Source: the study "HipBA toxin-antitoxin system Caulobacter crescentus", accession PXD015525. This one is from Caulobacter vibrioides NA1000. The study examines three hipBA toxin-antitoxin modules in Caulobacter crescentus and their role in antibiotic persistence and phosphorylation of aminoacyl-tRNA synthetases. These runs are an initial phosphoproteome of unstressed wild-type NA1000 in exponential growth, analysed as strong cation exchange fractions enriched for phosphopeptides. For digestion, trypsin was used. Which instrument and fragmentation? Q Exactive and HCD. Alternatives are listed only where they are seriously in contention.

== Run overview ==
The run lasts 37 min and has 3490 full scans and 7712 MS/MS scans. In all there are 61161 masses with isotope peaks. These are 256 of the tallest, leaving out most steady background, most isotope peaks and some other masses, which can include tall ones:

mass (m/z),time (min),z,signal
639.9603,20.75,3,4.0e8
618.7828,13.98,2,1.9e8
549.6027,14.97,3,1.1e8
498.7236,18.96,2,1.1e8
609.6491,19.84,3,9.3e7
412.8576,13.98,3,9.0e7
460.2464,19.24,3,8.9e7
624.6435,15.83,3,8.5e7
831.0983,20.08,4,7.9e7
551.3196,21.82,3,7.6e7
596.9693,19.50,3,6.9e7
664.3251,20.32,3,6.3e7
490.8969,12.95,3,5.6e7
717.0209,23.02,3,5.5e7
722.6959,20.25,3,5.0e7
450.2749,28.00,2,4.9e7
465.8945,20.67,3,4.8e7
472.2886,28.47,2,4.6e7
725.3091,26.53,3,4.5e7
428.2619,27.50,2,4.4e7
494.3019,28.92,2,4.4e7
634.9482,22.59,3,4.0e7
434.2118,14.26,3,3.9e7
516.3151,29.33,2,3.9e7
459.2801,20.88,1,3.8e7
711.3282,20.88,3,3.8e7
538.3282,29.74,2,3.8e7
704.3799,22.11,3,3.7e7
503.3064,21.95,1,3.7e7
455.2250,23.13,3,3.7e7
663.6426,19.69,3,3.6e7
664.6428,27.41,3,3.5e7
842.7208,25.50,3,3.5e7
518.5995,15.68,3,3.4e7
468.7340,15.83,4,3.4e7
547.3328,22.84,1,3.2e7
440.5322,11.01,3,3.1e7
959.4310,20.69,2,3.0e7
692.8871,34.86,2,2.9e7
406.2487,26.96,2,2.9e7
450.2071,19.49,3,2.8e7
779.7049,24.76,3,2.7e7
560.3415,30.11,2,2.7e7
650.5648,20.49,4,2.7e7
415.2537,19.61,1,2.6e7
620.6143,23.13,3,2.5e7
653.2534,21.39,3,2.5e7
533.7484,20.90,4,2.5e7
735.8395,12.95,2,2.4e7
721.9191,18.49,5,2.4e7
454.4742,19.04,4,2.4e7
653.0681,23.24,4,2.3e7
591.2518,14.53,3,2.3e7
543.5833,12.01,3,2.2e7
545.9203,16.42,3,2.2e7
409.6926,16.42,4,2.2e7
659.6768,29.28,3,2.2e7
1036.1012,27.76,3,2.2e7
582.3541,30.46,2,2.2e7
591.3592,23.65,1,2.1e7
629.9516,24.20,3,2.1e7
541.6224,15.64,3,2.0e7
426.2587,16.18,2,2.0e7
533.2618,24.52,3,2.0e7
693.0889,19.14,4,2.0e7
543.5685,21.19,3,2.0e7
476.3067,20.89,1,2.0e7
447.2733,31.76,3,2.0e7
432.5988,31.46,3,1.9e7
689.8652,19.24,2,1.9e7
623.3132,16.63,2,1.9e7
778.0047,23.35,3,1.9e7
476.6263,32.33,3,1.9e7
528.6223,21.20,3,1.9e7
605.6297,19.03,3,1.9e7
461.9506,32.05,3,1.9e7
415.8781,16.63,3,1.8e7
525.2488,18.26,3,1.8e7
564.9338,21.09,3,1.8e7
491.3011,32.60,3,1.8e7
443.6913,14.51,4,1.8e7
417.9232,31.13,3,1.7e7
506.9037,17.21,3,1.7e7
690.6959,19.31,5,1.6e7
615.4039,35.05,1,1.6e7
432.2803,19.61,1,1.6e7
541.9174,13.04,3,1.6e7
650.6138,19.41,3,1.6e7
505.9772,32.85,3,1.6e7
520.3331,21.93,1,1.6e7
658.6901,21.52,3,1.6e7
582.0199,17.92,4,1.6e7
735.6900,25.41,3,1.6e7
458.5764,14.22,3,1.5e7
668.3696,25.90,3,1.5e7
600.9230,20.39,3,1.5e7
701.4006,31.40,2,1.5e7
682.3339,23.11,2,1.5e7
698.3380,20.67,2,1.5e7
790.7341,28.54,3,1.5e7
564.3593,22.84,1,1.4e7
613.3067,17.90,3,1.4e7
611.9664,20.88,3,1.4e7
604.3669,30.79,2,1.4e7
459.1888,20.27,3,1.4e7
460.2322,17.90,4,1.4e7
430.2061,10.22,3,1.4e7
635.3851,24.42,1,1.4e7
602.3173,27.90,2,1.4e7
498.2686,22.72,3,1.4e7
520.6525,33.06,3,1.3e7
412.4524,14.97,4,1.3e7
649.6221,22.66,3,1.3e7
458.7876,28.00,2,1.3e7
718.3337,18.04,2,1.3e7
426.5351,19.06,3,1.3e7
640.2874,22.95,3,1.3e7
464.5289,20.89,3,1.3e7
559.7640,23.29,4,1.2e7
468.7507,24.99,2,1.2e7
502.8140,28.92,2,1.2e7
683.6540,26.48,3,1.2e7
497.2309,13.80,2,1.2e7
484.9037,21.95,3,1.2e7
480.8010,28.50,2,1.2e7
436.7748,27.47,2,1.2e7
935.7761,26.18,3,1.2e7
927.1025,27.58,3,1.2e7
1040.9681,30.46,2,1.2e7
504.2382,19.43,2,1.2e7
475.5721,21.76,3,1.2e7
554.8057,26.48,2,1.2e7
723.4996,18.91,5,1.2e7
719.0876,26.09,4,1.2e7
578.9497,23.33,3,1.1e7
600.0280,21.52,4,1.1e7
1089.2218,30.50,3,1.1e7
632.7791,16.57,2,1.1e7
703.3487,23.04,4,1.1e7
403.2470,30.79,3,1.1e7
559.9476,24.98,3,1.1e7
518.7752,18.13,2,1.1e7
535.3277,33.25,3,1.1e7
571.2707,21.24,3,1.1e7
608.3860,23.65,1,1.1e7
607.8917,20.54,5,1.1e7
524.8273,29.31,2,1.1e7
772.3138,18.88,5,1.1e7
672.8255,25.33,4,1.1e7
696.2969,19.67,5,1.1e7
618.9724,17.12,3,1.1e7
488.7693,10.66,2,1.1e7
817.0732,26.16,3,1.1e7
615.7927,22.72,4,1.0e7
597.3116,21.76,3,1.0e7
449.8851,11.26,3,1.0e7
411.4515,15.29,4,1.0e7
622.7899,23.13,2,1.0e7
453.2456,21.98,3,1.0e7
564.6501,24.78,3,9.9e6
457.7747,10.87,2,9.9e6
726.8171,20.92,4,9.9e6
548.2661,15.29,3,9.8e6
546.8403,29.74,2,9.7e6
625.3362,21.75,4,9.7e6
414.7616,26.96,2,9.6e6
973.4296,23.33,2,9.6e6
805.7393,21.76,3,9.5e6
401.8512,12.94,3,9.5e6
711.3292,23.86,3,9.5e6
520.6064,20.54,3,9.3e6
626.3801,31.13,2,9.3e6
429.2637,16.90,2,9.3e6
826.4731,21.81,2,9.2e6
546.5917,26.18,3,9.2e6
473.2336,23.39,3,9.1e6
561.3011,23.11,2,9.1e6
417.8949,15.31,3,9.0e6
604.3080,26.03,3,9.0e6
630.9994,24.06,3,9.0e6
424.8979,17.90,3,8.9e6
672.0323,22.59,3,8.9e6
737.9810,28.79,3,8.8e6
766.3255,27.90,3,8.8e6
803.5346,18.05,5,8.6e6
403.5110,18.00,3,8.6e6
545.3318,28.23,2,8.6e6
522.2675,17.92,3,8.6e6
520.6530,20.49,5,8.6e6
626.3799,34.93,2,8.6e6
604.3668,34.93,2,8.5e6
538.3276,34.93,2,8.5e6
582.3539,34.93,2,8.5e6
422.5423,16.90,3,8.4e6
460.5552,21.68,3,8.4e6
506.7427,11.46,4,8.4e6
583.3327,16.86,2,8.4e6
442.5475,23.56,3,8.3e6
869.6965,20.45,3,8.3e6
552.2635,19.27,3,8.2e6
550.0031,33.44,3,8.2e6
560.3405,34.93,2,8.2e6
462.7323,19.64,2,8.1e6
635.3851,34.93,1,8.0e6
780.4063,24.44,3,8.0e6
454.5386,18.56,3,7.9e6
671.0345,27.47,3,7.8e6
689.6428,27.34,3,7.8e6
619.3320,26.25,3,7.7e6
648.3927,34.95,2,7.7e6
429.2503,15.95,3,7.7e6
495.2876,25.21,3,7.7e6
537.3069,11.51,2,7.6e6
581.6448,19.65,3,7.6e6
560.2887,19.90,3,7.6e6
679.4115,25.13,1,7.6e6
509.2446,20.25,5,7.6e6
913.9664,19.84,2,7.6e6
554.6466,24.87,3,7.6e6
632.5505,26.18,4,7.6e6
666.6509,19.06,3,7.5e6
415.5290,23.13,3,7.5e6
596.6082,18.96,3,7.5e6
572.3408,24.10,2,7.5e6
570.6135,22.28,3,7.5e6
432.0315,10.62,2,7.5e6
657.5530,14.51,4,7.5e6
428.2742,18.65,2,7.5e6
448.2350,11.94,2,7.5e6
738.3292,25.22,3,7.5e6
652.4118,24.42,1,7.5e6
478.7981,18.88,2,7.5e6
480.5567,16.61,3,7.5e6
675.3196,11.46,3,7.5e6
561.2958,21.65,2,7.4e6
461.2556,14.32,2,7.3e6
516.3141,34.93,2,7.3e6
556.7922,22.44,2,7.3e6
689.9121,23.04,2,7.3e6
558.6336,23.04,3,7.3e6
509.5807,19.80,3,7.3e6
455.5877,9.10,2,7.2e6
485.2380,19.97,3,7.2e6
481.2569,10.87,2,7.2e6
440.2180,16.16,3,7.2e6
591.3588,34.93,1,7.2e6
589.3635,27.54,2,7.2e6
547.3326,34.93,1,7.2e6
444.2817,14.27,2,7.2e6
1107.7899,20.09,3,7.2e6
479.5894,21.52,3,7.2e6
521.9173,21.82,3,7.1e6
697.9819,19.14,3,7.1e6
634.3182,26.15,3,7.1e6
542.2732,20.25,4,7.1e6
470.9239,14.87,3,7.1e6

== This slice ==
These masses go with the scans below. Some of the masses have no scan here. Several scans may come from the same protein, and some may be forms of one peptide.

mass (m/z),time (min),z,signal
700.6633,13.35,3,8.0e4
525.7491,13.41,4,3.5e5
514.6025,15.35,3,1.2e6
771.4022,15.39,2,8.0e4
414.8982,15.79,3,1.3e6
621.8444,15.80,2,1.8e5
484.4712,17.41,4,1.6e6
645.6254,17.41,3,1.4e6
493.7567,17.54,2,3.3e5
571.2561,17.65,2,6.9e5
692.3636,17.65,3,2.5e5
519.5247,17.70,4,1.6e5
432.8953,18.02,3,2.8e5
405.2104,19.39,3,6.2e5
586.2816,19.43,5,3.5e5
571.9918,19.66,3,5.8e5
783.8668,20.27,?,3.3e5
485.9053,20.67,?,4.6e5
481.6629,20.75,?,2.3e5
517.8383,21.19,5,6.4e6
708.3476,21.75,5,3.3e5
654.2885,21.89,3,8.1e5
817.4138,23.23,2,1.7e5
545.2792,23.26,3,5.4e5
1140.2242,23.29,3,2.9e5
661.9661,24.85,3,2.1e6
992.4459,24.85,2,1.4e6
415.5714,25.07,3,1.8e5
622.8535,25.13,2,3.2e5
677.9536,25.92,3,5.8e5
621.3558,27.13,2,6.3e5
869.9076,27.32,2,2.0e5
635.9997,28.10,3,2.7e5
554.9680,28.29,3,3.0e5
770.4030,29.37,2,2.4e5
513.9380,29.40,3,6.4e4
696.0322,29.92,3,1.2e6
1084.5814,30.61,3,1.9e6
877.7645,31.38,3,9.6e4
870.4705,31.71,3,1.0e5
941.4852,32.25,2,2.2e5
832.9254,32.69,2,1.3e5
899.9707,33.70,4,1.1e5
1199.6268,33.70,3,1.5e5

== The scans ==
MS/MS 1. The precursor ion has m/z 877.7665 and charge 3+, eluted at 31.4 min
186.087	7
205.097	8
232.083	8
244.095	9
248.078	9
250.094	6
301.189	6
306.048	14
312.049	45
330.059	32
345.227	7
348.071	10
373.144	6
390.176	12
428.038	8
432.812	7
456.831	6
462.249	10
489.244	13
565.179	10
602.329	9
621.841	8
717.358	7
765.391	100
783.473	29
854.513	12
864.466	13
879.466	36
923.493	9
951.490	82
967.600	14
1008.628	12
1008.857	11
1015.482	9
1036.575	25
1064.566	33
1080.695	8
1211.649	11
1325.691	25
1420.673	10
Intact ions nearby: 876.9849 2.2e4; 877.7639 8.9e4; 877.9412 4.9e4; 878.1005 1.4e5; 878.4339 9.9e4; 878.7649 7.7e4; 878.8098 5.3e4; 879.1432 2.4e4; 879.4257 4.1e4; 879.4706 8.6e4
Match: FGGQVLDTMDIENFISVPHTEGPK
Confidence: 0.99
Source protein: Thioredoxin reductase (CCNA_03013, A0A0H3CAI8)
Interpreted peaks:
  765.39 y(7)
  951.49 y(9)
  1064.57 y(10)
  1325.69 y(12)
  864.47 y(8)
  489.24 b(5)
  390.18 b(4)
  1211.65 y(11)
  602.33 b(6)
  1015.48 y(18)^2
  244.10 int. EN
  205.10 b(2)
  717.36 b(7)
  186.09 int. GQ
  301.19 y(3)
  373.14 b(4)-17

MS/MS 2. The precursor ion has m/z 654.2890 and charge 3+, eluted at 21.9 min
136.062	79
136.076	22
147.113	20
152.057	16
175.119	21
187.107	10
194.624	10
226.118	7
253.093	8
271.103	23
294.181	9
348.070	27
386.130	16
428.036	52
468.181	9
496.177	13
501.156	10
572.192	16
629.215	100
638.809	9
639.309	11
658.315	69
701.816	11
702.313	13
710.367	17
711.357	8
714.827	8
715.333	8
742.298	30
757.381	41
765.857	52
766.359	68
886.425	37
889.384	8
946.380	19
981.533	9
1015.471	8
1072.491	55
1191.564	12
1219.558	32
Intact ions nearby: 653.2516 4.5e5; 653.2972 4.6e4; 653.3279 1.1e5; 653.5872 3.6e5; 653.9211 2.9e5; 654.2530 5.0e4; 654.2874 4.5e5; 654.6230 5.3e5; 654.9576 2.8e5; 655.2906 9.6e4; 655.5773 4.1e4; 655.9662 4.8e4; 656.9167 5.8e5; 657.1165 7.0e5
Match: RVSEADVEEGFIGADDHD
Confidence: 0.99
Source protein: Translation initiation factor IF-2 (infB, Q9AC25)
Interpreted peaks:
  629.22 y(6)
  658.32 b(6)
  1072.49 b(10)
  757.38 b(7)
  886.43 b(8)
  1219.56 b(11)
  742.30 y(7)
  271.10 y(2)
  946.38 y(9)
  572.19 y(5)
  386.13 y(3)
  1191.56 a(11)
  187.11 int. VS
  501.16 y(4)
  253.09 y(2)-18
  1015.47 b(9)

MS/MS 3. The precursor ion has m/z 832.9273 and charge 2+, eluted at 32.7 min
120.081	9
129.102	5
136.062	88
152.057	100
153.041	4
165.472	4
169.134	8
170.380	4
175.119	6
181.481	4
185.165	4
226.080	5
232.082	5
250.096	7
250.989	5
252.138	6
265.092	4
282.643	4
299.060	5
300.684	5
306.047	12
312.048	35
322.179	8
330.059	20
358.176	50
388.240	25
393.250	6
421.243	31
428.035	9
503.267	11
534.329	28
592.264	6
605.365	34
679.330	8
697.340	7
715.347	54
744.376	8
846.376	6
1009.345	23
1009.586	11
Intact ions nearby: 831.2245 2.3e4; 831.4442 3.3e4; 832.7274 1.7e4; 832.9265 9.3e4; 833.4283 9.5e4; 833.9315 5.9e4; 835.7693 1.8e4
Match: (-17.03)-QLPVLAMVDPDDRGR
Confidence: 0.99
Source protein: Response regulator PleD (pleD, B8GZM2)
Interpreted peaks:
  715.35 y(6)
  605.37 b(6)
  421.24 b(4)
  534.33 b(5)
  388.24 y(3)
  503.27 y(4)
  322.18 b(3)
  697.34 y(6)-18
  393.25 a(4)
  175.12 y(1)

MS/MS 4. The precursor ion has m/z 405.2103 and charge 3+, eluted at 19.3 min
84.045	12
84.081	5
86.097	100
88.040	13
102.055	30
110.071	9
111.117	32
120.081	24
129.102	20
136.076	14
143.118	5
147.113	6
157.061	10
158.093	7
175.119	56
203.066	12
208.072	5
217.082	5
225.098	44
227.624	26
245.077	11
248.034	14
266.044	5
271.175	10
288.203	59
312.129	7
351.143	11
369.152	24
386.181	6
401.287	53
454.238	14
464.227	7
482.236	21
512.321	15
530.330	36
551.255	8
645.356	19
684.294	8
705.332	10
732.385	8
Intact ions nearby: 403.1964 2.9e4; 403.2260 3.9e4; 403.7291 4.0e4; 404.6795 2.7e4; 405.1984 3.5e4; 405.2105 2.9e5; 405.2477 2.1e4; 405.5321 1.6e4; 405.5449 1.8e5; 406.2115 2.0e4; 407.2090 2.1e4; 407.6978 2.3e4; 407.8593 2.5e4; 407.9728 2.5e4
Match: SHSGISDELLR
Confidence: 0.99
Source protein: 6,7-dimethyl-8-ribityllumazine synthase 2 (ribH2, Q9A8J4)
Interpreted peaks:
  86.10 immonium L/I
  288.20 y(2)
  175.12 y(1)
  401.29 y(3)
  225.10 b(2)
  530.33 y(4)
  102.06 immonium E
  369.15 b(4)
  482.24 b(5)
  645.36 y(5)
  512.32 y(4)-18
  454.24 a(5)
  88.04 immonium D
  203.07 int. SD
  84.05 immonium E-18
  351.14 b(4)-18
  245.08 int. DE
  271.18 y(2)-17
  110.07 immonium H
  732.39 y(6)
  684.29 b(7)
  551.26 b(6)-18
  464.23 b(5)-18
  158.09 y(1)-17
  312.13 b(3)
  217.08 int. DE-28

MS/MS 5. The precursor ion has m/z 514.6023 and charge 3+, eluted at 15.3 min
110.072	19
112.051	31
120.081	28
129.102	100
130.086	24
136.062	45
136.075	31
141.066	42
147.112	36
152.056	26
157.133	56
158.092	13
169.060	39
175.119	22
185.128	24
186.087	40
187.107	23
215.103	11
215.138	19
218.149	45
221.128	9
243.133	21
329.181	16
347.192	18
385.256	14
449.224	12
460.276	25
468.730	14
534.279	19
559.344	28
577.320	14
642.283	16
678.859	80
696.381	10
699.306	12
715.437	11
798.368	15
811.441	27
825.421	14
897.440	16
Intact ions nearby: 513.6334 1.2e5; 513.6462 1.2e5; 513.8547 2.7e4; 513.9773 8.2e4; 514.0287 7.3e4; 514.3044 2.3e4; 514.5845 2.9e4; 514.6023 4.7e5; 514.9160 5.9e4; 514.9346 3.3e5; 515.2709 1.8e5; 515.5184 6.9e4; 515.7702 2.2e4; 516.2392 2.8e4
Match: ANPDRSADGVVIEAK
Confidence: 0.99
Source protein: Translation initiation factor IF-2 (infB, Q9AC25)
Interpreted peaks:
  129.10 y(1)-18
  678.86 y(13)^2
  218.15 y(2)
  186.09 b(2)
  169.06 b(2)-17
  147.11 y(1)
  559.34 y(5)
  460.28 y(4)
  130.09 y(1)-17
  347.19 y(3)
  329.18 y(3)-18
  642.28 int. PDRSAD
  158.09 a(2)
  715.44 y(7)

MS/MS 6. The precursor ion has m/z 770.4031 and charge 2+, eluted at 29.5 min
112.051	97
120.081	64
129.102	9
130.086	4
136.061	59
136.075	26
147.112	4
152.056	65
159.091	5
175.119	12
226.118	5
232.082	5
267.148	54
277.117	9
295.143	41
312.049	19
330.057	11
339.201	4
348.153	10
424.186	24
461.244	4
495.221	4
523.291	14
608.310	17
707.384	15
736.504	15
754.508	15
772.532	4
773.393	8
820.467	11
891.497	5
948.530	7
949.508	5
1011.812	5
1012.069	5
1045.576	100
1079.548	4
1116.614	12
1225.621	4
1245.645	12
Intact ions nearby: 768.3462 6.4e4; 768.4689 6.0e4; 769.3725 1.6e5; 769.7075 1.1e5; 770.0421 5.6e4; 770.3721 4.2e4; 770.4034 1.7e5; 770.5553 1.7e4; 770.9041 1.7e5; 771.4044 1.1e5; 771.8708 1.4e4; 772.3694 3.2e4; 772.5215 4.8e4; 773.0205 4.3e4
Match: FFEAPGALVFANTR
Confidence: 0.99
Source protein: DEAD-box RNA helicase-like protein (CCNA_01546, A0A0H3C896)
Interpreted peaks:
  1045.58 y(10)
  120.08 immonium F
  267.15 a(2)
  295.14 b(2)
  424.19 b(3)
  608.31 y(5)
  707.38 y(6)
  523.29 y(10)^2
  1245.65 y(12)
  1116.61 y(11)
  175.12 y(1)
  820.47 y(7)
  348.15 int. FEA
  277.12 int. FE
  948.53 y(9)
  891.50 y(8)
  226.12 int. APG
  495.22 b(4)
  339.20 int. PGAL
  1079.55 b(10)
  461.24 y(4)

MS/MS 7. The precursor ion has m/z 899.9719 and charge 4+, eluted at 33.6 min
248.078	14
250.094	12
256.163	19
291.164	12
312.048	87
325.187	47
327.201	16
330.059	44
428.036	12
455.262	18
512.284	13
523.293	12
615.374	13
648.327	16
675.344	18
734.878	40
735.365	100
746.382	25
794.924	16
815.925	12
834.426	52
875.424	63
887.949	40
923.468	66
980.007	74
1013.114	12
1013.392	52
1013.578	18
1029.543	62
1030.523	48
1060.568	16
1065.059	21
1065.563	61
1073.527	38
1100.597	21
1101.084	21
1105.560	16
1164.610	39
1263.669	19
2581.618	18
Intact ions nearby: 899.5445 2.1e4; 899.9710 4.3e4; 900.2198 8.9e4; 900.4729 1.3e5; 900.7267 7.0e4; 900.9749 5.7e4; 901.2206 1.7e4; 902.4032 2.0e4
Match: ALAAQGYAEPTPVQAAVLAADAADRDLLVSAQTGSGK
Confidence: 0.99
Source protein: DEAD-box RNA helicase-like protein (CCNA_01546, A0A0H3C896)
Interpreted peaks:
  735.37 y(8)
  980.01 y(20)^2
  923.47 y(19)^2
  875.42 b(9)
  1029.54 y(21)^2
  834.43 y(9)
  325.19 int. PVQ
  887.95 y(18)^2
  1164.61 y(24)^2
  1073.53 b(11)
  746.38 b(8)
  1065.06 y(22)^2
  1100.60 y(23)^2
  256.16 b(3)
  455.26 b(5)
  675.34 b(7)
  327.20 b(4)
  648.33 y(7)
  794.92 y(16)^2
  512.28 b(6)
  291.16 y(3)

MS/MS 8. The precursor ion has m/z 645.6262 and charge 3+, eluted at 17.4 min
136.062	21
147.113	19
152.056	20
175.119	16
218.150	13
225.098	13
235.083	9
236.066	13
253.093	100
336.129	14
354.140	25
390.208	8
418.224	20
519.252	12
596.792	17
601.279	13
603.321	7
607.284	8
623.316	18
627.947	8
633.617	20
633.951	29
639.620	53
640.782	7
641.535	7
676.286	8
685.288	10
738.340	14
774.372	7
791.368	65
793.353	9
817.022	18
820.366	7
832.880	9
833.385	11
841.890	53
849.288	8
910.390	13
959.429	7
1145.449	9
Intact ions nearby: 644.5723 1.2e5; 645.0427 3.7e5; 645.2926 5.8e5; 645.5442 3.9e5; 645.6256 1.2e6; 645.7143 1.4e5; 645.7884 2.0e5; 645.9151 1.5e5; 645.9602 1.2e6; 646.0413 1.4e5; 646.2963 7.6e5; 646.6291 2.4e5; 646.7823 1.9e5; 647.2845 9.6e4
Match: DHTPRPSSFGDDGFSNAK
Confidence: 0.99
Source protein: DEAD-box RNA helicase-like protein (CCNA_01546, A0A0H3C896)
Interpreted peaks:
  253.09 b(2)
  841.89 y(16)^2
  639.62 precursor-18^3
  354.14 b(3)
  147.11 y(1)
  623.32 y(6)
  336.13 b(3)-18
  738.34 y(7)
  225.10 a(2)
  218.15 y(2)
  910.39 y(9)
  833.39 y(16)-17^2
  685.29 b(13)^2
  832.88 y(16)-18^2
  235.08 b(2)-18
  607.28 y(17)^3
  676.29 b(13)-18^2

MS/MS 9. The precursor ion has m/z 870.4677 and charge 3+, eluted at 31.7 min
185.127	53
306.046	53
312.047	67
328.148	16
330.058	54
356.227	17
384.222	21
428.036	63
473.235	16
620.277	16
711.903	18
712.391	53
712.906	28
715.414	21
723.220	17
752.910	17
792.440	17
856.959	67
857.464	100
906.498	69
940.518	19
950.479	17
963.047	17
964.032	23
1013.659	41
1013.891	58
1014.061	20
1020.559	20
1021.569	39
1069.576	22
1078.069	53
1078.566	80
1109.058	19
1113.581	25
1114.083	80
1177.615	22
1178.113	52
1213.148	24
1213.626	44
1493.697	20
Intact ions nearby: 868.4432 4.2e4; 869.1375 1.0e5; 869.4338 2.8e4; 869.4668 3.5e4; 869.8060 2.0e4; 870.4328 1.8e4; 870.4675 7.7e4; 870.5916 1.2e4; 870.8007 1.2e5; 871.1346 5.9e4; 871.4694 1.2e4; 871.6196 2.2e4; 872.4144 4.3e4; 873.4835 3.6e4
Match: ALAGAADDLVEQGVAVISVDRNIAGGK
Confidence: 0.90
Source protein: Inositol ABC transporter, periplasmic inositol-binding protein IbpA (ibpA, A0A0H3C834)
Interpreted peaks:
  857.46 y(17)^2 M+1
  1078.57 y(21)^2 M+1
  906.50 y(18)^2
  856.96 y(17)^2
  1078.07 y(21)^2
  185.13 b(2)
  1178.11 y(24)^2 M+1
  1113.58 y(22)^2
  1213.15 y(25)^2
  1069.58 y(21)-17^2
  1177.62 y(24)^2
  715.41 y(7)
  384.22 b(5)
  1020.56 y(20)^2
  356.23 a(5)
  792.44 y(16)^2
  963.05 y(19)^2

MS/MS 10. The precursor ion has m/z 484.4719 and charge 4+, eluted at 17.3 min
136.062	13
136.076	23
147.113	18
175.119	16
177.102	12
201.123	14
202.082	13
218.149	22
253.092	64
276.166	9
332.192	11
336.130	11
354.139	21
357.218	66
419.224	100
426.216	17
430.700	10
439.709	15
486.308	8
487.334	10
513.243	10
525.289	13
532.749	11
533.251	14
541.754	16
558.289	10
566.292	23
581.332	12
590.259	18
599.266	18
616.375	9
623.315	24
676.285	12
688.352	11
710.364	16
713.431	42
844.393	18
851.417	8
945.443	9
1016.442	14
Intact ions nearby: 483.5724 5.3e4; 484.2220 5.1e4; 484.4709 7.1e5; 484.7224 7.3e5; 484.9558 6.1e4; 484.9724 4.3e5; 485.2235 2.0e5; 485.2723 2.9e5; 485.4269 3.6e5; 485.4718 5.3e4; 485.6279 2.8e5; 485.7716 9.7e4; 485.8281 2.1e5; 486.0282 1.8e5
Same neutral mass as scan 8, at another charge and at about the same time. Shared peaks include scan 8's b(2), b(3), y(1), y(2) and y(6).
Match: DHTPRPSSFGDDGFSNAK
Confidence: 0.99
Source protein: DEAD-box RNA helicase-like protein (CCNA_01546, A0A0H3C896)
Interpreted peaks:
  419.22 y(4)
  253.09 b(2)
  623.32 y(6)
  566.29 y(5)
  218.15 y(2)
  354.14 b(3)
  599.27 b(11)^2
  147.11 y(1)
  541.75 b(10)^2
  439.71 b(8)^2
  533.25 b(10)-18^2 M+1
  201.12 y(2)-17
  202.08 int. SN
  676.29 b(13)-18^2
  532.75 b(10)-18^2
  336.13 b(3)-18
  332.19 y(3)
  513.24 b(9)^2
  430.70 b(8)-18^2

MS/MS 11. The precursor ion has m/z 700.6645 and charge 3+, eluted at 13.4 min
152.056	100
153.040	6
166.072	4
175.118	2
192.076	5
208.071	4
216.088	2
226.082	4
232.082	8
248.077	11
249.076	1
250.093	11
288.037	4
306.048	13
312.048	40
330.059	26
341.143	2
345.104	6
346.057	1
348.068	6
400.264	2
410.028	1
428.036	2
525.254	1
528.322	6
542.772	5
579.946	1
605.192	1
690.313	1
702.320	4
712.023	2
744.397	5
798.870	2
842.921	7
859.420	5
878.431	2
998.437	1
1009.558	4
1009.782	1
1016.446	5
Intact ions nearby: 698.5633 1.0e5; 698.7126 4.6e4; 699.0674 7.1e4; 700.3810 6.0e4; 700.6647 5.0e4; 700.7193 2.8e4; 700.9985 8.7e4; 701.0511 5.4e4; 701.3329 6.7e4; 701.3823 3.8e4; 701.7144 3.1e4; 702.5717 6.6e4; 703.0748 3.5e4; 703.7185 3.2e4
Match: DNDAPRPYSPQDSEGAPKR
Confidence: 0.90
Source protein: DEAD-box RNA helicase-like protein (CCNA_01546, A0A0H3C896)
Interpreted peaks:
  842.92 y(15)^2
  528.32 y(5)
  345.10 b(3)
  859.42 y(8)
  1016.45 b(9)
  542.77 y(10)^2
  744.40 y(7)
  175.12 y(1)
  878.43 y(16)^2
  400.26 y(3)
  998.44 b(9)-18

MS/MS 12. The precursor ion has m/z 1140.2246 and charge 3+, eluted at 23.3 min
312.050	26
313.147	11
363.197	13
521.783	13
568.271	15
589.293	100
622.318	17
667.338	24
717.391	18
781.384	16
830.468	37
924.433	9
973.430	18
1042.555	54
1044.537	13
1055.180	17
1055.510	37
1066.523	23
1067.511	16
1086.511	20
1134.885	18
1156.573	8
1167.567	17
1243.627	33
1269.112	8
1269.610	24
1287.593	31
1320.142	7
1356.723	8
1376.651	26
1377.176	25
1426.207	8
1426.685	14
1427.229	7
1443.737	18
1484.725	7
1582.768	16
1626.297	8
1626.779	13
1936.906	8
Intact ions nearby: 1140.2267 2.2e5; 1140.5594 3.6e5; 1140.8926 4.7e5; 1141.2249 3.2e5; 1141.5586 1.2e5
Match: APSPSQVNTGFSNPVSNYQSISNPDLKPETSR
Confidence: 0.90
Source protein: TonB-dependent outer membrane channel HutA (hutA, A0A0H3CA06)
Interpreted peaks:
  589.29 y(5)
  1042.56 y(9)
  830.47 y(7)
  1055.51 y(29)^3 M+1
  1243.63 y(11)
  1287.59 b(13)
  1376.65 y(25)^2
  667.34 b(7)
  1269.61 b(13)-18
  1066.52 y(19)^2
  1086.51 b(11)
  717.39 y(6)
  1443.74 y(13)
  622.32 y(11)^2
  1055.18 y(29)^3
  781.38 b(8)
  568.27 b(6)
  363.20 y(3)
  521.78 y(9)^2
  1356.72 y(12)
  1269.11 y(23)^2
  1156.57 y(10)
  1426.21 y(26)^2

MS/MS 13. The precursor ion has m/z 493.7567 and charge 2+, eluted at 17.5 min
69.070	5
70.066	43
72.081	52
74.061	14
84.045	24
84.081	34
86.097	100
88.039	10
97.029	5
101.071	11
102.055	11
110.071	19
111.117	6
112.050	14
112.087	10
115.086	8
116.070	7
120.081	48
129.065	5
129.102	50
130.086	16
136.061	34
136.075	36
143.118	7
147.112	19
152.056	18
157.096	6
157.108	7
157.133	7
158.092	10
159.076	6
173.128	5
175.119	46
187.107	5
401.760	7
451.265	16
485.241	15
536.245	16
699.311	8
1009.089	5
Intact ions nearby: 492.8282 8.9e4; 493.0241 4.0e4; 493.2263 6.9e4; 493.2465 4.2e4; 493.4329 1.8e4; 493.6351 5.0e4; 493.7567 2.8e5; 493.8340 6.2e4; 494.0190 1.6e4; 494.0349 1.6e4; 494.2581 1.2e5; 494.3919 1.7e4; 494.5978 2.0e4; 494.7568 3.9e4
Match: RYTDYLR
Confidence: 0.85
Runners-up: something unlisted 0.15
Source protein: Response regulator PleD (pleD, B8GZM2)
Interpreted peaks:
  86.10 immonium L/I
  175.12 y(1)
  136.08 immonium Y
  451.27 y(3)
  536.25 b(4)
  485.24 precursor-17^2
  74.06 immonium T
  158.09 y(1)-17
  88.04 immonium D
  112.09 immonium R-17
  699.31 b(5)
  157.11 y(1)-18

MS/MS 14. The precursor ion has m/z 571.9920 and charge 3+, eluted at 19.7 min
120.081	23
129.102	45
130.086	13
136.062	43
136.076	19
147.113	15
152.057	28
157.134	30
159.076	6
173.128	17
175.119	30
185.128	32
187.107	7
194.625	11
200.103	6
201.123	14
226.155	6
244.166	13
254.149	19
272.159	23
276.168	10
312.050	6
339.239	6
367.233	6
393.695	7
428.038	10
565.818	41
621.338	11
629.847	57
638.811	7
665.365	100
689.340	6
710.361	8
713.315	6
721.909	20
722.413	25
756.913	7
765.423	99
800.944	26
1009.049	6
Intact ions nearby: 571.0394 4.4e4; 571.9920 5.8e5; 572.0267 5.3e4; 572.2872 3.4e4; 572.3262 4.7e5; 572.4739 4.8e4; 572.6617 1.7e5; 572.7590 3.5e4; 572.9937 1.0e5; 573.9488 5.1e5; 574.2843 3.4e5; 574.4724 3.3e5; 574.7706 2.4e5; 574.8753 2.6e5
Match: LASLAQGASGVRVETVR
Confidence: 0.90
Source protein: Histidine ammonia-lyase (hutH, B8H2S1)
Interpreted peaks:
  665.37 y(13)^2
  765.42 y(15)^2
  629.85 y(12)^2
  565.82 y(11)^2
  185.13 b(2)
  157.13 a(2)
  175.12 y(1)
  800.94 y(16)^2
  722.41 y(14)^2 M+1
  272.16 b(3)
  721.91 y(14)^2
  254.15 b(3)-18
  173.13 int. SL-28
  201.12 int. SL
  244.17 a(3)
  621.34 y(12)-17^2
  756.91 y(15)-17^2
  200.10 int. AQ
  159.08 int. AS
  367.23 b(4)-18

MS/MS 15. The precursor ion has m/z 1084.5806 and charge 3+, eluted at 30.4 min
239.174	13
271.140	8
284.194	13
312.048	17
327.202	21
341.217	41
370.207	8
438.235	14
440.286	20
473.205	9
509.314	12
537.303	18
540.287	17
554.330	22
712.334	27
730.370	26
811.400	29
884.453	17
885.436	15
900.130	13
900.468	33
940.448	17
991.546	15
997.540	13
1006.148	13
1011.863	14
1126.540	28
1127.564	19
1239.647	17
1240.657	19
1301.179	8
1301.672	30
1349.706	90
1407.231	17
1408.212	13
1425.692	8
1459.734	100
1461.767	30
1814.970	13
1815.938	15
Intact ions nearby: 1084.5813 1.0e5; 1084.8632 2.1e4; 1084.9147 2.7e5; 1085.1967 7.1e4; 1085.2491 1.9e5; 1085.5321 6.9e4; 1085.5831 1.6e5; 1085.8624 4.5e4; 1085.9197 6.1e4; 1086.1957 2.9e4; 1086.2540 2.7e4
Match: IAVGVNPPYDLNAIIEIPQGGEPVKYEIDK
Confidence: 0.90
Source protein: Inorganic pyrophosphatase (ppa, Q9AC20)
Interpreted peaks:
  1459.73 y(13)
  1349.71 y(24)^2
  341.22 b(4)
  730.37 y(13)^2
  554.33 b(6)
  327.20 int. AVGV
  440.29 b(5)
  537.30 b(6)-17
  991.55 y(8)
  1814.97 y(16)
  284.19 b(3)
  473.21 int. PPYD
  271.14 int. GVN
  1301.18 y(23)^2
  370.21 int. VGVN

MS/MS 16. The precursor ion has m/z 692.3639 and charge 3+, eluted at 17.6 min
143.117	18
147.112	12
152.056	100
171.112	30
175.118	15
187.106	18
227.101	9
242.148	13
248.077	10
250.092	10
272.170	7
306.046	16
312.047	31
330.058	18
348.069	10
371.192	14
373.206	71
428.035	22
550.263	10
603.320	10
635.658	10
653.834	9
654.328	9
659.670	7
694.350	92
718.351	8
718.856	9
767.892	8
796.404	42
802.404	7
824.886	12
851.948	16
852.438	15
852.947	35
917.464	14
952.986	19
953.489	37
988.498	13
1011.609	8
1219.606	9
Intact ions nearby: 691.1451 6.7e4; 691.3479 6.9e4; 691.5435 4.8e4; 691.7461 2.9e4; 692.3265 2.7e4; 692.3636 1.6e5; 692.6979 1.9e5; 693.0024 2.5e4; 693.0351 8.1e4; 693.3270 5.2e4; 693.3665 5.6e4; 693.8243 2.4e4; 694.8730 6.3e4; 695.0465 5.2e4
Match: VAAELGVEHRPVIESDPEK
Confidence: 0.99
Source protein: Response regulator PleD (pleD, B8GZM2)
Interpreted peaks:
  373.21 y(3)
  796.40 y(14)^2
  953.49 y(17)^2 M+1
  852.95 y(15)^2
  171.11 b(2)
  952.99 y(17)^2
  187.11 y(3)^2
  143.12 a(2)
  851.95 b(16)^2
  917.46 y(16)^2
  371.19 b(4)
  242.15 b(3)
  988.50 y(18)^2
  147.11 y(1)
  635.66 y(17)^3
  227.10 int. PE
  653.83 y(11)^2
  718.86 y(12)^2 M+1
  718.35 y(12)^2
  767.89 y(13)^2

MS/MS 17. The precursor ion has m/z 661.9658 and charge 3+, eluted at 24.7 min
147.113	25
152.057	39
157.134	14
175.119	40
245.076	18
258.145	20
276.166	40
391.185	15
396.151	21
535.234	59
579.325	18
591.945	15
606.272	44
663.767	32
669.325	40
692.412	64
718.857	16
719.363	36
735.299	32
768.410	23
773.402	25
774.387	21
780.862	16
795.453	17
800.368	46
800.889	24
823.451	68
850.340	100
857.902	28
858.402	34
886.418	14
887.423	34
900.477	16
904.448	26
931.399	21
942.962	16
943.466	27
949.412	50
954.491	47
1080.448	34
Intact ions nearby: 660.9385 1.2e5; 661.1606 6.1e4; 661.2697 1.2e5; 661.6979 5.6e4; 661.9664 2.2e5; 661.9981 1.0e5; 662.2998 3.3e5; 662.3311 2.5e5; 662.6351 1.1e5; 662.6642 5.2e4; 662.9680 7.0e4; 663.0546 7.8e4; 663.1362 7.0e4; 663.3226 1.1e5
Match: CRPIGTLM(+15.99)M(+15.99)VDEAGSDEK
Confidence: 0.85
Runners-up: something unlisted 0.15
Source protein: Inorganic pyrophosphatase (ppa, Q9AC20)
Interpreted peaks:
  850.34 y(8)
  535.23 y(5)
  949.41 y(9)
  606.27 y(6)
  147.11 y(1)
  931.40 y(9)-18
  258.15 y(2)-18
  391.19 y(3)

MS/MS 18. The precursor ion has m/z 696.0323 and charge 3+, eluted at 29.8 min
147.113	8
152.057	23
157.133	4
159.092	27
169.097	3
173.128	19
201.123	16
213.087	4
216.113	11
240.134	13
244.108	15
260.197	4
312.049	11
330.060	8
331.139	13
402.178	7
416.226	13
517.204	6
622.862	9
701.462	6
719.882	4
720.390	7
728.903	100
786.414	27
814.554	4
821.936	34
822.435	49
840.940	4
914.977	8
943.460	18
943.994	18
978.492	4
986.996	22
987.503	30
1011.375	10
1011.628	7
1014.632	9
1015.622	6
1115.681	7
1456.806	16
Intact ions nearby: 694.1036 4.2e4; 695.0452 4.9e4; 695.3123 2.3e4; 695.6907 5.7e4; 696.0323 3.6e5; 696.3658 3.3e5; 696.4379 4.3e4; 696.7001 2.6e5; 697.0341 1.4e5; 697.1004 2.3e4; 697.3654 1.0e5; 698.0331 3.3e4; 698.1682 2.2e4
Match: ISGWADPDETAEIIRTAIK
Confidence: 0.99
Source protein: Inorganic pyrophosphatase (ppa, Q9AC20)
Interpreted peaks:
  728.90 y(13)^2
  822.44 y(15)^2 M+1
  821.94 y(15)^2
  987.50 y(18)^2 M+1
  159.09 immonium W
  786.41 y(14)^2
  987.00 y(18)^2
  173.13 a(2)
  201.12 b(2)
  1456.81 y(13)
  244.11 int. GW
  240.13 b(3)-18
  331.14 int. SGW
  216.11 int. GW-28
  1014.63 y(9)
  622.86 y(11)^2
  914.98 y(16)^2
  147.11 y(1)
  720.39 y(13)-17^2
  1115.68 y(10)
  402.18 int. SGWA
  701.46 y(6)
  260.20 y(2)
  213.09 int. DP
  814.55 y(7)
  978.49 y(18)-17^2

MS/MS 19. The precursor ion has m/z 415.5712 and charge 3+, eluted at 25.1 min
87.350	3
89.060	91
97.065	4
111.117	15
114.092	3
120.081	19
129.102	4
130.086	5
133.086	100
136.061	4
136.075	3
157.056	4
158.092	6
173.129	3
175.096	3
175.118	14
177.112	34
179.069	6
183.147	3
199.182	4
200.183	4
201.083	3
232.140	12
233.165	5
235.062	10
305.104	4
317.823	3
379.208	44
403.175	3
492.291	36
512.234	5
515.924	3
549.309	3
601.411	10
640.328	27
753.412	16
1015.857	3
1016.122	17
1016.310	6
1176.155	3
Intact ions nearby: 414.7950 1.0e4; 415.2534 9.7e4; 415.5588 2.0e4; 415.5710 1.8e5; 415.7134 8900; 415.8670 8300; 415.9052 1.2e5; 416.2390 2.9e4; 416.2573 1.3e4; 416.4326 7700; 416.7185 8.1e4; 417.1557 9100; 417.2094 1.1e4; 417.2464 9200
Match: KPLADDILFGR
Confidence: 0.99
Source protein: ATP-dependent clp protease ATP-binding subunit ClpA (clpA, A0A0H3C9D6)
Interpreted peaks:
  379.21 y(3)
  492.29 y(4)
  640.33 b(6)
  120.08 immonium F
  753.41 b(7)
  175.12 y(1)
  232.14 y(2)
  158.09 y(1)-17
  512.23 int. PLADD

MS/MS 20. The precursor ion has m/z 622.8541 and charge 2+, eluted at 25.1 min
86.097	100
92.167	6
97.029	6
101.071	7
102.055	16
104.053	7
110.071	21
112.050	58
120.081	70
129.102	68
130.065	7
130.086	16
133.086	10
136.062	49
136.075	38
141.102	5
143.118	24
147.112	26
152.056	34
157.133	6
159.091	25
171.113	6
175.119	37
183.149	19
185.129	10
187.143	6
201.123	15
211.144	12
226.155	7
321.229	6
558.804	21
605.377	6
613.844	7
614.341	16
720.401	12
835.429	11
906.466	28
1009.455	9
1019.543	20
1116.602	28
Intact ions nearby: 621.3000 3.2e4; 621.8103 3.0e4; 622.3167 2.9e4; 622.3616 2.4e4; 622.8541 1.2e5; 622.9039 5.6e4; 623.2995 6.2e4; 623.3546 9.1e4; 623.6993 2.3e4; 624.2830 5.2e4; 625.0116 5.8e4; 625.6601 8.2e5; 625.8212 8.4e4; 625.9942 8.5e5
Match: KPLADDILFGR
Confidence: 0.99
Source protein: ATP-dependent clp protease ATP-binding subunit ClpA (clpA, A0A0H3C9D6)
Interpreted peaks:
  86.10 immonium L/I
  120.08 immonium F
  175.12 y(1)
  1116.60 y(10)
  906.47 y(8)
  558.80 y(10)^2
  1019.54 y(9)
  183.15 int. PL-28
  614.34 precursor-17^2
  720.40 y(6)
  211.14 int. PL
  835.43 y(7)
  185.13 int. LA
  613.84 precursor-18^2
  226.16 b(2)
  605.38 y(5)
  157.13 int. LA-28
  321.23 b(3)-18

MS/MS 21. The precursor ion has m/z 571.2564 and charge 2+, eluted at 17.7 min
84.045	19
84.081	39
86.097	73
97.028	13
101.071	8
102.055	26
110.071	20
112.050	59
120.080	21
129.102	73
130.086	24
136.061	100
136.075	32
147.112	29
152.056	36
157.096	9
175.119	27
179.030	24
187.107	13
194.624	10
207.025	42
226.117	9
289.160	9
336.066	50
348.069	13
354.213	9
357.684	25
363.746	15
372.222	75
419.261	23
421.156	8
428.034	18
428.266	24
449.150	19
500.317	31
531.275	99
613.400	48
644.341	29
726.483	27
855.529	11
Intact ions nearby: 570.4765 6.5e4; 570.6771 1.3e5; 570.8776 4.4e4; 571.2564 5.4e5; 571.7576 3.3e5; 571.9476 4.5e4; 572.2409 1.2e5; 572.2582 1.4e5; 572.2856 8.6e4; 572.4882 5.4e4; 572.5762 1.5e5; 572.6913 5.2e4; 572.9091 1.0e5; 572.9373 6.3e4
Match: unknown

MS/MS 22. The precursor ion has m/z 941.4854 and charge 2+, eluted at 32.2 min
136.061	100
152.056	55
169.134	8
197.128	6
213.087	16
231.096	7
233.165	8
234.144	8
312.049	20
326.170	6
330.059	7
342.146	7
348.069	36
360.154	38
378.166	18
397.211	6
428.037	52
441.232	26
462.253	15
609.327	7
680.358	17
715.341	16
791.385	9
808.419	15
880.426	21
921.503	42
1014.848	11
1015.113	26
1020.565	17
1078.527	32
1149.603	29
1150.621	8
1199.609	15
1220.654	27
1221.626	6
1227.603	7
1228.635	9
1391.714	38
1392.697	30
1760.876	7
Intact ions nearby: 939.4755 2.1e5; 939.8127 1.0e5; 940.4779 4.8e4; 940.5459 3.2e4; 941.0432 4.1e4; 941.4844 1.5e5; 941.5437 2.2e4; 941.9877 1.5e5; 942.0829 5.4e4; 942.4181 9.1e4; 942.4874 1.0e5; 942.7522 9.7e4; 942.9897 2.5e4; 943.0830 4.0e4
Match: ETFLGNAEVLQAFDISK
Confidence: 0.99
Source protein: Translation initiation factor IF-2 (infB, Q9AC25)
Interpreted peaks:
  921.50 y(8)
  360.15 b(3)-18
  1391.71 y(13)
  1149.60 y(10)
  1220.65 y(11)
  378.17 b(3)
  680.36 y(6)
  1020.57 y(9)
  715.34 b(7)-18
  213.09 b(2)-18
  808.42 y(7)
  462.25 y(4)
  791.39 y(7)-17
  234.14 y(2)
  609.33 y(5)
  231.10 b(2)

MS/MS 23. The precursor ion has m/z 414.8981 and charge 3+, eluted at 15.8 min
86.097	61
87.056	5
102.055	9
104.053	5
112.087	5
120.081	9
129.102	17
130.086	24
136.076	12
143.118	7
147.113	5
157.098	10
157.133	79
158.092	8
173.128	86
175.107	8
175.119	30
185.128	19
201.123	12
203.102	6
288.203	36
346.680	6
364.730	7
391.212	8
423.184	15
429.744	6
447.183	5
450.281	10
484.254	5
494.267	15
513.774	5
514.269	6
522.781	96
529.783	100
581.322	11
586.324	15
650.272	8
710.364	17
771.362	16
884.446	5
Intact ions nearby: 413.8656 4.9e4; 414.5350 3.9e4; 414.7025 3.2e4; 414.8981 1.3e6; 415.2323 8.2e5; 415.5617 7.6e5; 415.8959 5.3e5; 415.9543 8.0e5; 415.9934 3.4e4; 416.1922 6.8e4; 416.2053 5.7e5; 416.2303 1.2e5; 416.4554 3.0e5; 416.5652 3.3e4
Match: ALAEREGVEIR
Confidence: 0.99
Source protein: Translation initiation factor IF-2 (infB, Q9AC25)
Interpreted peaks:
  529.78 y(9)^2
  157.13 a(2)
  86.10 immonium L/I
  288.20 y(2)
  175.12 y(1)
  185.13 b(2)
  129.10 int. GV-28
  494.27 y(8)^2
  586.32 y(10)^2
  157.10 int. GV
  102.06 immonium E
  158.09 y(1)-17
  429.74 y(7)^2
  112.09 immonium R-17

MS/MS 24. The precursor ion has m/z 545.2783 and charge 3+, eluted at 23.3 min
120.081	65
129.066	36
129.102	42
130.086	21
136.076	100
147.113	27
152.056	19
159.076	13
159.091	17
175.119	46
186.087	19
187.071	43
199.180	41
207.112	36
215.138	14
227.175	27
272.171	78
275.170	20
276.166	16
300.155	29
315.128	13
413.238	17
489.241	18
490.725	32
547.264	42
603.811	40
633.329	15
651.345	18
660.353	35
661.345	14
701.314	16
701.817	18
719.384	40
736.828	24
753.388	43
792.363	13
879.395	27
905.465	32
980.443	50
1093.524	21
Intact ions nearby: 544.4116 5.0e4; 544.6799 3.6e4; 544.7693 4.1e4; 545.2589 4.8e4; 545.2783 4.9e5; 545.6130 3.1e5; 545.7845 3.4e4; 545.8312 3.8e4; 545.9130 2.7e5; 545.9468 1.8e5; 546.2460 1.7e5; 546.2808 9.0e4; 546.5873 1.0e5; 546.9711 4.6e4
Match: GAGEILLTSMDRDGAK
Confidence: 0.99
Source protein: Imidazole glycerol phosphate synthase subunit HisF (hisF, B8GW15)
Interpreted peaks:
  980.44 y(9)
  753.39 y(14)^2
  129.10 y(1)-18
  547.26 y(10)^2
  603.81 y(11)^2
  129.07 b(2)
  660.35 y(12)^2
  490.73 y(9)^2
  300.16 int. GEI
  147.11 y(1)
  879.40 y(8)
  130.09 y(1)-17
  1093.52 y(10)
  275.17 y(3)
  186.09 b(3)
  651.35 y(12)-18^2
  413.24 int. GEIL
  315.13 b(4)
  792.36 y(7)

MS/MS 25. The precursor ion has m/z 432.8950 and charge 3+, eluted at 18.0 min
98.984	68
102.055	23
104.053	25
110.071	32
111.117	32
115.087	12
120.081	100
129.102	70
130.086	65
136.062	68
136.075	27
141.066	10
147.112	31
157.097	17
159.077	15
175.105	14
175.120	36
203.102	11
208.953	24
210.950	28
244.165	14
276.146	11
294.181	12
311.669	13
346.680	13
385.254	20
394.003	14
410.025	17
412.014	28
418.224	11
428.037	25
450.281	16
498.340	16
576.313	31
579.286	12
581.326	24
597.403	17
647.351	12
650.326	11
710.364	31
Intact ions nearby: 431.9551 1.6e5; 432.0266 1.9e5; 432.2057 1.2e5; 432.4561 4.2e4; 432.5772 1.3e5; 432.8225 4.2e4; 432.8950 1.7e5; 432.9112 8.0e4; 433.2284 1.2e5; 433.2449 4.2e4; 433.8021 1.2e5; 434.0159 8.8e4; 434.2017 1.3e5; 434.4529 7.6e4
Match: GVHDGLAAGGPAFK
Confidence: 0.90
Source protein: Inositol ABC transporter, periplasmic inositol-binding protein IbpA (ibpA, A0A0H3C834)
Interpreted peaks:
  120.08 immonium F
  129.10 a(2)
  130.09 y(1)-17
  110.07 immonium H
  147.11 y(1)
  576.31 y(6)
  157.10 b(2)
  647.35 y(7)
  294.18 y(2)
  579.29 b(6)
  276.15 b(3)-18
  650.33 b(7)

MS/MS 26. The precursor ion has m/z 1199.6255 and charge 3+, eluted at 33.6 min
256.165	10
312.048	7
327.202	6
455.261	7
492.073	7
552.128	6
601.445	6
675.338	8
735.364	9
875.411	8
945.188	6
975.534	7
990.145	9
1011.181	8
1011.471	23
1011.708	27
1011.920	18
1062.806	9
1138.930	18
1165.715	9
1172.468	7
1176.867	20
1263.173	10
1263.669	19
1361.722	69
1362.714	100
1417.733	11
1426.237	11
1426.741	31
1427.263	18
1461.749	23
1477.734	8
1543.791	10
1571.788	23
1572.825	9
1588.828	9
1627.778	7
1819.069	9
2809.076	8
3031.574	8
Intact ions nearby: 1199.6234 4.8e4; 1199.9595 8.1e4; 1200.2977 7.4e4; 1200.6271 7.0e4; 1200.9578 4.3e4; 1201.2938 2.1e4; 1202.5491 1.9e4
The same neutral mass as scan 7, in a different charge state and at about the same time. The peaks in common include that scan's b(3), b(4), b(5), b(7), b(9) and y(8).
Match: ALAAQGYAEPTPVQAAVLAADAADRDLLVSAQTGSGK
Confidence: 0.60
Runners-up: something unlisted 0.40
Source protein: DEAD-box RNA helicase-like protein (CCNA_01546, A0A0H3C896), if the peptide is right
Interpreted peaks:
  1361.72 y(28)^2
  1426.74 y(29)^2 M+1
  1571.79 y(32)^2
  1461.75 y(30)^2
  1417.73 y(29)-17^2
  1426.24 y(29)^2
  256.17 b(3)
  1588.83 y(16)
  735.36 y(8)
  675.34 b(7)
  875.41 b(9)
  455.26 b(5)
  327.20 b(4)

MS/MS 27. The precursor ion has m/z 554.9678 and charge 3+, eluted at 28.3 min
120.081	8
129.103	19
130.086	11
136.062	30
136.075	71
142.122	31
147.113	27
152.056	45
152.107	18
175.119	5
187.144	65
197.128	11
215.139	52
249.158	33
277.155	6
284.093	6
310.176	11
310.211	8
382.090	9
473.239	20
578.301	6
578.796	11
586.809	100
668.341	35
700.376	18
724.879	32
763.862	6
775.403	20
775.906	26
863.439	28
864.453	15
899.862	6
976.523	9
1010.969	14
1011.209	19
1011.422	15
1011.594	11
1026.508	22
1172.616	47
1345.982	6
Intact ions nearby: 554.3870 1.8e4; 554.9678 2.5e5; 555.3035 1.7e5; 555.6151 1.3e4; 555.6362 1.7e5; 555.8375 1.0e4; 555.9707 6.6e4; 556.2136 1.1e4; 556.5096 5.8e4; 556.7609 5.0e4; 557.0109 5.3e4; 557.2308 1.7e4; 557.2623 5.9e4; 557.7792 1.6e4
Match: LTLYPALRFDYYK
Confidence: 0.99
Source protein: TonB-dependent outer membrane channel HutA (hutA, A0A0H3CA06)
Interpreted peaks:
  586.81 y(9)^2
  136.08 immonium Y
  187.14 a(2)
  215.14 b(2)
  1172.62 y(9)
  668.34 y(10)^2
  249.16 int. LY-28
  724.88 y(11)^2
  147.11 y(1)
  775.91 y(12)^2 M+1
  775.40 y(12)^2
  473.24 y(3)
  129.10 y(1)-18
  700.38 int. PALRFD
  130.09 y(1)-17
  197.13 b(2)-18
  310.18 y(2)
  120.08 immonium F
  310.21 b(3)-18
  578.30 y(9)-17^2
  277.16 int. LY

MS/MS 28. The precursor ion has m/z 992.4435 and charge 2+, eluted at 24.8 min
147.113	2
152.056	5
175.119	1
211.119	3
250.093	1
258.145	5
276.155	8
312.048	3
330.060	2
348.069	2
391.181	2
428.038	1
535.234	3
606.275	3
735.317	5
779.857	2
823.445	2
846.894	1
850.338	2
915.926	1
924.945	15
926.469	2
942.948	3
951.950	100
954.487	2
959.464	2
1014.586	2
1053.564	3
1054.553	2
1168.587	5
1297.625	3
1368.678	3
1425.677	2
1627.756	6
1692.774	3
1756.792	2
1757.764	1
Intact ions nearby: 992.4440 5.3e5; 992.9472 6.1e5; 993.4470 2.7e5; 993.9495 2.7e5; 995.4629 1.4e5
Same neutral mass as scan 17, at another charge and at about the same time. Recurring here: scan 17's y(1), y(3), y(5), y(6) and y(8).
Match: CRPIGTLM(+15.99)M(+15.99)VDEAGSDEK
Confidence: 0.90
Source protein: Inorganic pyrophosphatase (ppa, Q9AC20)
Interpreted peaks:
  276.16 y(2)
  735.32 y(7)
  258.15 y(2)-18
  535.23 y(5)
  606.28 y(6)
  850.34 y(8)
  147.11 y(1)
  391.18 y(3)

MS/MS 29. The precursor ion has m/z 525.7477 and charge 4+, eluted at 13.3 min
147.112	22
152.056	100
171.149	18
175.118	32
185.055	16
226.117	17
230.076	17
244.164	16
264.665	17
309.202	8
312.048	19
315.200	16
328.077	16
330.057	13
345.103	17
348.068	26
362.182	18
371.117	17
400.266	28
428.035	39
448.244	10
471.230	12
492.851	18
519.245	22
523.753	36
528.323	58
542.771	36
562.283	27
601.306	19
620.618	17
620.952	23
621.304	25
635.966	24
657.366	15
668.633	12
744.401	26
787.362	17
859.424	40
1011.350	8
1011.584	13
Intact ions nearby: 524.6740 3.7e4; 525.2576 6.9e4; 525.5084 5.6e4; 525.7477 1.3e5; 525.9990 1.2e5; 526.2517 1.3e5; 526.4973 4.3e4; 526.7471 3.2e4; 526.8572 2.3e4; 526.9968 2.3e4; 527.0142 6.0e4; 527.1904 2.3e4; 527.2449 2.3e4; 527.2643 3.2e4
Same neutral mass as scan 11, in a different charge state and at about the same time. Recurring here: scan 11's b(3), y(1), y(3), y(5), y(7), y(8) and y(10)^2.
Match: DNDAPRPYSPQDSEGAPKR
Confidence: 0.99
Source protein: DEAD-box RNA helicase-like protein (CCNA_01546, A0A0H3C896)
Interpreted peaks:
  528.32 y(5)
  859.42 y(8)
  542.77 y(10)^2
  175.12 y(1)
  400.27 y(3)
  562.28 y(15)^3
  744.40 y(7)
  601.31 int. PRPYS
  362.18 y(10)^3
  226.12 int. GAP
  345.10 b(3)
  230.08 b(2)
  264.67 y(5)^2
  328.08 b(3)-17
  657.37 y(6)

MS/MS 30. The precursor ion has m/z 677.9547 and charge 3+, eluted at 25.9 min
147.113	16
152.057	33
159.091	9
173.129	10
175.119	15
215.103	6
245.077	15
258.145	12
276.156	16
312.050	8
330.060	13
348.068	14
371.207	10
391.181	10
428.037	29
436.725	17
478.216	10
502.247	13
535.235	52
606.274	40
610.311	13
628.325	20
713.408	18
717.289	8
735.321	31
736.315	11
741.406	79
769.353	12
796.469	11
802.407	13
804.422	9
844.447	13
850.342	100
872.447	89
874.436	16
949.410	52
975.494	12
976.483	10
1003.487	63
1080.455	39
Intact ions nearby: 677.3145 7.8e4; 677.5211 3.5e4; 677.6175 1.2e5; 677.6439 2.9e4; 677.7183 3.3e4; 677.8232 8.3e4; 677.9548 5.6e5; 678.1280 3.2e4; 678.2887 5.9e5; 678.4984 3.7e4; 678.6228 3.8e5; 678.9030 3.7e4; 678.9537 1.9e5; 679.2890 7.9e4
Against scan 17, the neutral mass is about 47.97 Da heavier. The peaks in common include that scan's y(1), y(3), y(5), y(6), y(8) and y(9).
Match: CRPIGT(+79.97)LMMVDEAGSDEK
Confidence: 0.65
Runners-up: CRPIGTLMMVDEAGS(+79.97)DEK 0.25
Source protein: Inorganic pyrophosphatase (ppa, Q9AC20)
Interpreted peaks for the first candidate:
  850.34 y(8)
  949.41 y(9)
  535.24 y(5)
  606.27 y(6)
  1080.46 y(10)
  735.32 y(7)
  147.11 y(1)
  276.16 y(2)
  245.08 int. DE
  610.31 b(6)-98
  258.15 y(2)-18
  391.18 y(3)
  478.22 y(4)
  215.10 int. VD

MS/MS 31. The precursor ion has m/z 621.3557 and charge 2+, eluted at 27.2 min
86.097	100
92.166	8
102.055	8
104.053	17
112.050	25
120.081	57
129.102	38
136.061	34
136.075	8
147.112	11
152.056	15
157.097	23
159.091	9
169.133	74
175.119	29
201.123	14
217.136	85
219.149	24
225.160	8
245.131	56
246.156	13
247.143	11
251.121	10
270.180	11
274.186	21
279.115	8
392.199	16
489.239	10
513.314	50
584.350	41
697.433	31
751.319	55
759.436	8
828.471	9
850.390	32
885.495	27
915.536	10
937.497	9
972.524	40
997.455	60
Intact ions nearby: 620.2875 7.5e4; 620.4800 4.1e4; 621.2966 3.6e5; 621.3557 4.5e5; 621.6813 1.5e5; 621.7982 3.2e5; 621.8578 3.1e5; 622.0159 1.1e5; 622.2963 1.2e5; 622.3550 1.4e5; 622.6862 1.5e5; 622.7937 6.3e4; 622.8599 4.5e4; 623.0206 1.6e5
Match: GVLSGMLAPIQR
Confidence: 0.99
Source protein: Translation initiation factor IF-2 (infB, Q9AC25)
Interpreted peaks:
  86.10 immonium L/I
  513.31 y(4)
  584.35 y(5)
  972.52 y(9)
  129.10 a(2)
  697.43 y(6)
  175.12 y(1)
  885.50 y(8)
  157.10 b(2)
  104.05 immonium M
  270.18 b(3)
  828.47 y(7)
Likely co-fragmented peptide: IMFVMMNEAR (2+, m/z 621.30): b(2) 245.13, y(2) 246.16, b(3) 392.20, y(4) 489.24, y(6) 751.32, y(7) 850.39, y(8) 997.46

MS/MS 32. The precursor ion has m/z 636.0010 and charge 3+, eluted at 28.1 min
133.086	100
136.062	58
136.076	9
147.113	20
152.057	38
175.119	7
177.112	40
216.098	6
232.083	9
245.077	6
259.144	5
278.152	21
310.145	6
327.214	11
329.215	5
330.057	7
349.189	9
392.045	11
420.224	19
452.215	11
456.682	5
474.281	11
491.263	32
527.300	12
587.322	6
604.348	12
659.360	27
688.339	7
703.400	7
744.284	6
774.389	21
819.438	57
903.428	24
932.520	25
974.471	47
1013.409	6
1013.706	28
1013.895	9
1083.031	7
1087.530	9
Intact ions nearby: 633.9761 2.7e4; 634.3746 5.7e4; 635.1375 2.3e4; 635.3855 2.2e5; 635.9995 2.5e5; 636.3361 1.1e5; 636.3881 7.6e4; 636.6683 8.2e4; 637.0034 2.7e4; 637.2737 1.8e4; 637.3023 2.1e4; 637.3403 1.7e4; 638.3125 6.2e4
Match: RAVFGQDEALSQLAAAMK
Confidence: 0.99
Source protein: ATP-dependent clp protease ATP-binding subunit ClpA (clpA, A0A0H3C9D6)
Interpreted peaks:
  819.44 y(8)
  974.47 b(9)
  491.26 y(5)
  659.36 b(6)
  932.52 y(9)
  903.43 b(8)
  774.39 b(7)
  278.15 y(2)
  147.11 y(1)
  420.22 y(4)
  604.35 y(6)
  452.22 b(8)^2
  327.21 b(3)
  474.28 b(4)
  349.19 y(3)
  688.34 y(13)^2
  216.10 int. SQ
  587.32 y(6)-17
  245.08 int. DE

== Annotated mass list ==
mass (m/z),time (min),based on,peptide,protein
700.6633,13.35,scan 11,DNDAPRPYSPQDSEGAPKR,DEAD-box RNA helicase-like protein (A0A0H3C896)
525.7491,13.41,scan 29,DNDAPRPYSPQDSEGAPKR,DEAD-box RNA helicase-like protein (A0A0H3C896)
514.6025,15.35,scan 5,ANPDRSADGVVIEAK,infB
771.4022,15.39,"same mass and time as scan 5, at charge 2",ANPDRSADGVVIEAK,infB
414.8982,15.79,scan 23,ALAEREGVEIR,infB
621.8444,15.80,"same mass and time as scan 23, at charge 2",ALAEREGVEIR,infB
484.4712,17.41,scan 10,DHTPRPSSFGDDGFSNAK,DEAD-box RNA helicase-like protein (A0A0H3C896)
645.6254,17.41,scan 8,DHTPRPSSFGDDGFSNAK,DEAD-box RNA helicase-like protein (A0A0H3C896)
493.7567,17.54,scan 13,RYTDYLR,pleD
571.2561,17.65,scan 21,no label,-
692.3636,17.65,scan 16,VAAELGVEHRPVIESDPEK,pleD
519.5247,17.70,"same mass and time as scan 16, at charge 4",VAAELGVEHRPVIESDPEK,pleD
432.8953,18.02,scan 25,GVHDGLAAGGPAFK,ibpA
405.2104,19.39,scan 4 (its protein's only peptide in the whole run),SHSGISDELLR,ribH2 (rests on one peptide)
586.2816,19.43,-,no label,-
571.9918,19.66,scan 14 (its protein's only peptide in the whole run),LASLAQGASGVRVETVR,hutH (rests on one peptide)
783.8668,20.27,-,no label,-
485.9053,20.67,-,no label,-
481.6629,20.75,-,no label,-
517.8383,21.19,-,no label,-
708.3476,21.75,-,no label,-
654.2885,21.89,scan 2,RVSEADVEEGFIGADDHD,infB
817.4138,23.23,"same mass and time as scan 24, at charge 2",GAGEILLTSMDRDGAK,hisF
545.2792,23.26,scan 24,GAGEILLTSMDRDGAK,hisF
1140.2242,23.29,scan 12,APSPSQVNTGFSNPVSNYQSISNPDLKPETSR,hutA
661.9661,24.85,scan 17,CRPIGTLM(+15.99)M(+15.99)VDEAGSDEK,ppa
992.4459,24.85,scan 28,CRPIGTLM(+15.99)M(+15.99)VDEAGSDEK,ppa
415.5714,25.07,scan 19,KPLADDILFGR,clpA
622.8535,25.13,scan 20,KPLADDILFGR,clpA
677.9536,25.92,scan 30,CRPIGT(+79.97)LMMVDEAGSDEK (site uncertain),ppa
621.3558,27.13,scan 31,GVLSGMLAPIQR,infB
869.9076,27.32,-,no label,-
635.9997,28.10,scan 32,RAVFGQDEALSQLAAAMK,clpA
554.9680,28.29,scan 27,LTLYPALRFDYYK,hutA
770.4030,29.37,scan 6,FFEAPGALVFANTR,DEAD-box RNA helicase-like protein (A0A0H3C896)
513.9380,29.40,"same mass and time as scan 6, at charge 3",FFEAPGALVFANTR,DEAD-box RNA helicase-like protein (A0A0H3C896)
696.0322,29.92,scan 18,ISGWADPDETAEIIRTAIK,ppa
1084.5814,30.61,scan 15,IAVGVNPPYDLNAIIEIPQGGEPVKYEIDK,ppa
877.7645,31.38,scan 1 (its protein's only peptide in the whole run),FGGQVLDTMDIENFISVPHTEGPK,Thioredoxin reductase (A0A0H3CAI8) (rests on one peptide)
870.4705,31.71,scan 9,ALAGAADDLVEQGVAVISVDRNIAGGK,ibpA
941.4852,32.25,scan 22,ETFLGNAEVLQAFDISK,infB
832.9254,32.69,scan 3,(-17.03)-QLPVLAMVDPDDRGR,pleD
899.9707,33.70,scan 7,ALAAQGYAEPTPVQAAVLAADAADRDLLVSAQTGSGK,DEAD-box RNA helicase-like protein (A0A0H3C896)
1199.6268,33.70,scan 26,ALAAQGYAEPTPVQAAVLAADAADRDLLVSAQTGSGK (uncertain),"DEAD-box RNA helicase-like protein (A0A0H3C896), if the peptide is right"

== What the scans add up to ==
- Scans 2, 5, 22, 23 and 31: 5 peptides of Translation initiation factor IF-2 (infB, Q9AC25). These scans cover residues 483-500, 676-690, 874-884 and 898-926 of its 1009 residues.
- Scans 3, 13 and 16: 3 peptides of Response regulator PleD (pleD, B8GZM2). These scans cover residues 169-187, 225-239 and 273-279 of its 454 residues.
- Scans 6, 7, 8, 10, 11 and 29: 4 peptides of DEAD-box RNA helicase-like protein (CCNA_01546, A0A0H3C896). These scans cover residues 13-49, 240-253, 596-613 and 633-651 of its 741 residues. Scan 26 may belong here too.
- Scans 9 and 25: 2 peptides of Inositol ABC transporter, periplasmic inositol-binding protein IbpA (ibpA, A0A0H3C834). These scans cover residues 106-132 and 181-194 of its 326 residues.
- Scans 12 and 27: 2 peptides of TonB-dependent outer membrane channel HutA (hutA, A0A0H3CA06). These scans cover residues 436-448 and 495-526 of its 733 residues.
- Scans 15, 17, 18, 28 and 30: 3 peptides of Inorganic pyrophosphatase (ppa, Q9AC20). These scans cover residues 6-35, 88-105 and 153-171 of its 177 residues.
- Scans 19, 20 and 32: 2 peptides of ATP-dependent clp protease ATP-binding subunit ClpA (clpA, A0A0H3C9D6). These scans cover residues 470-487 and 726-736 of its 776 residues.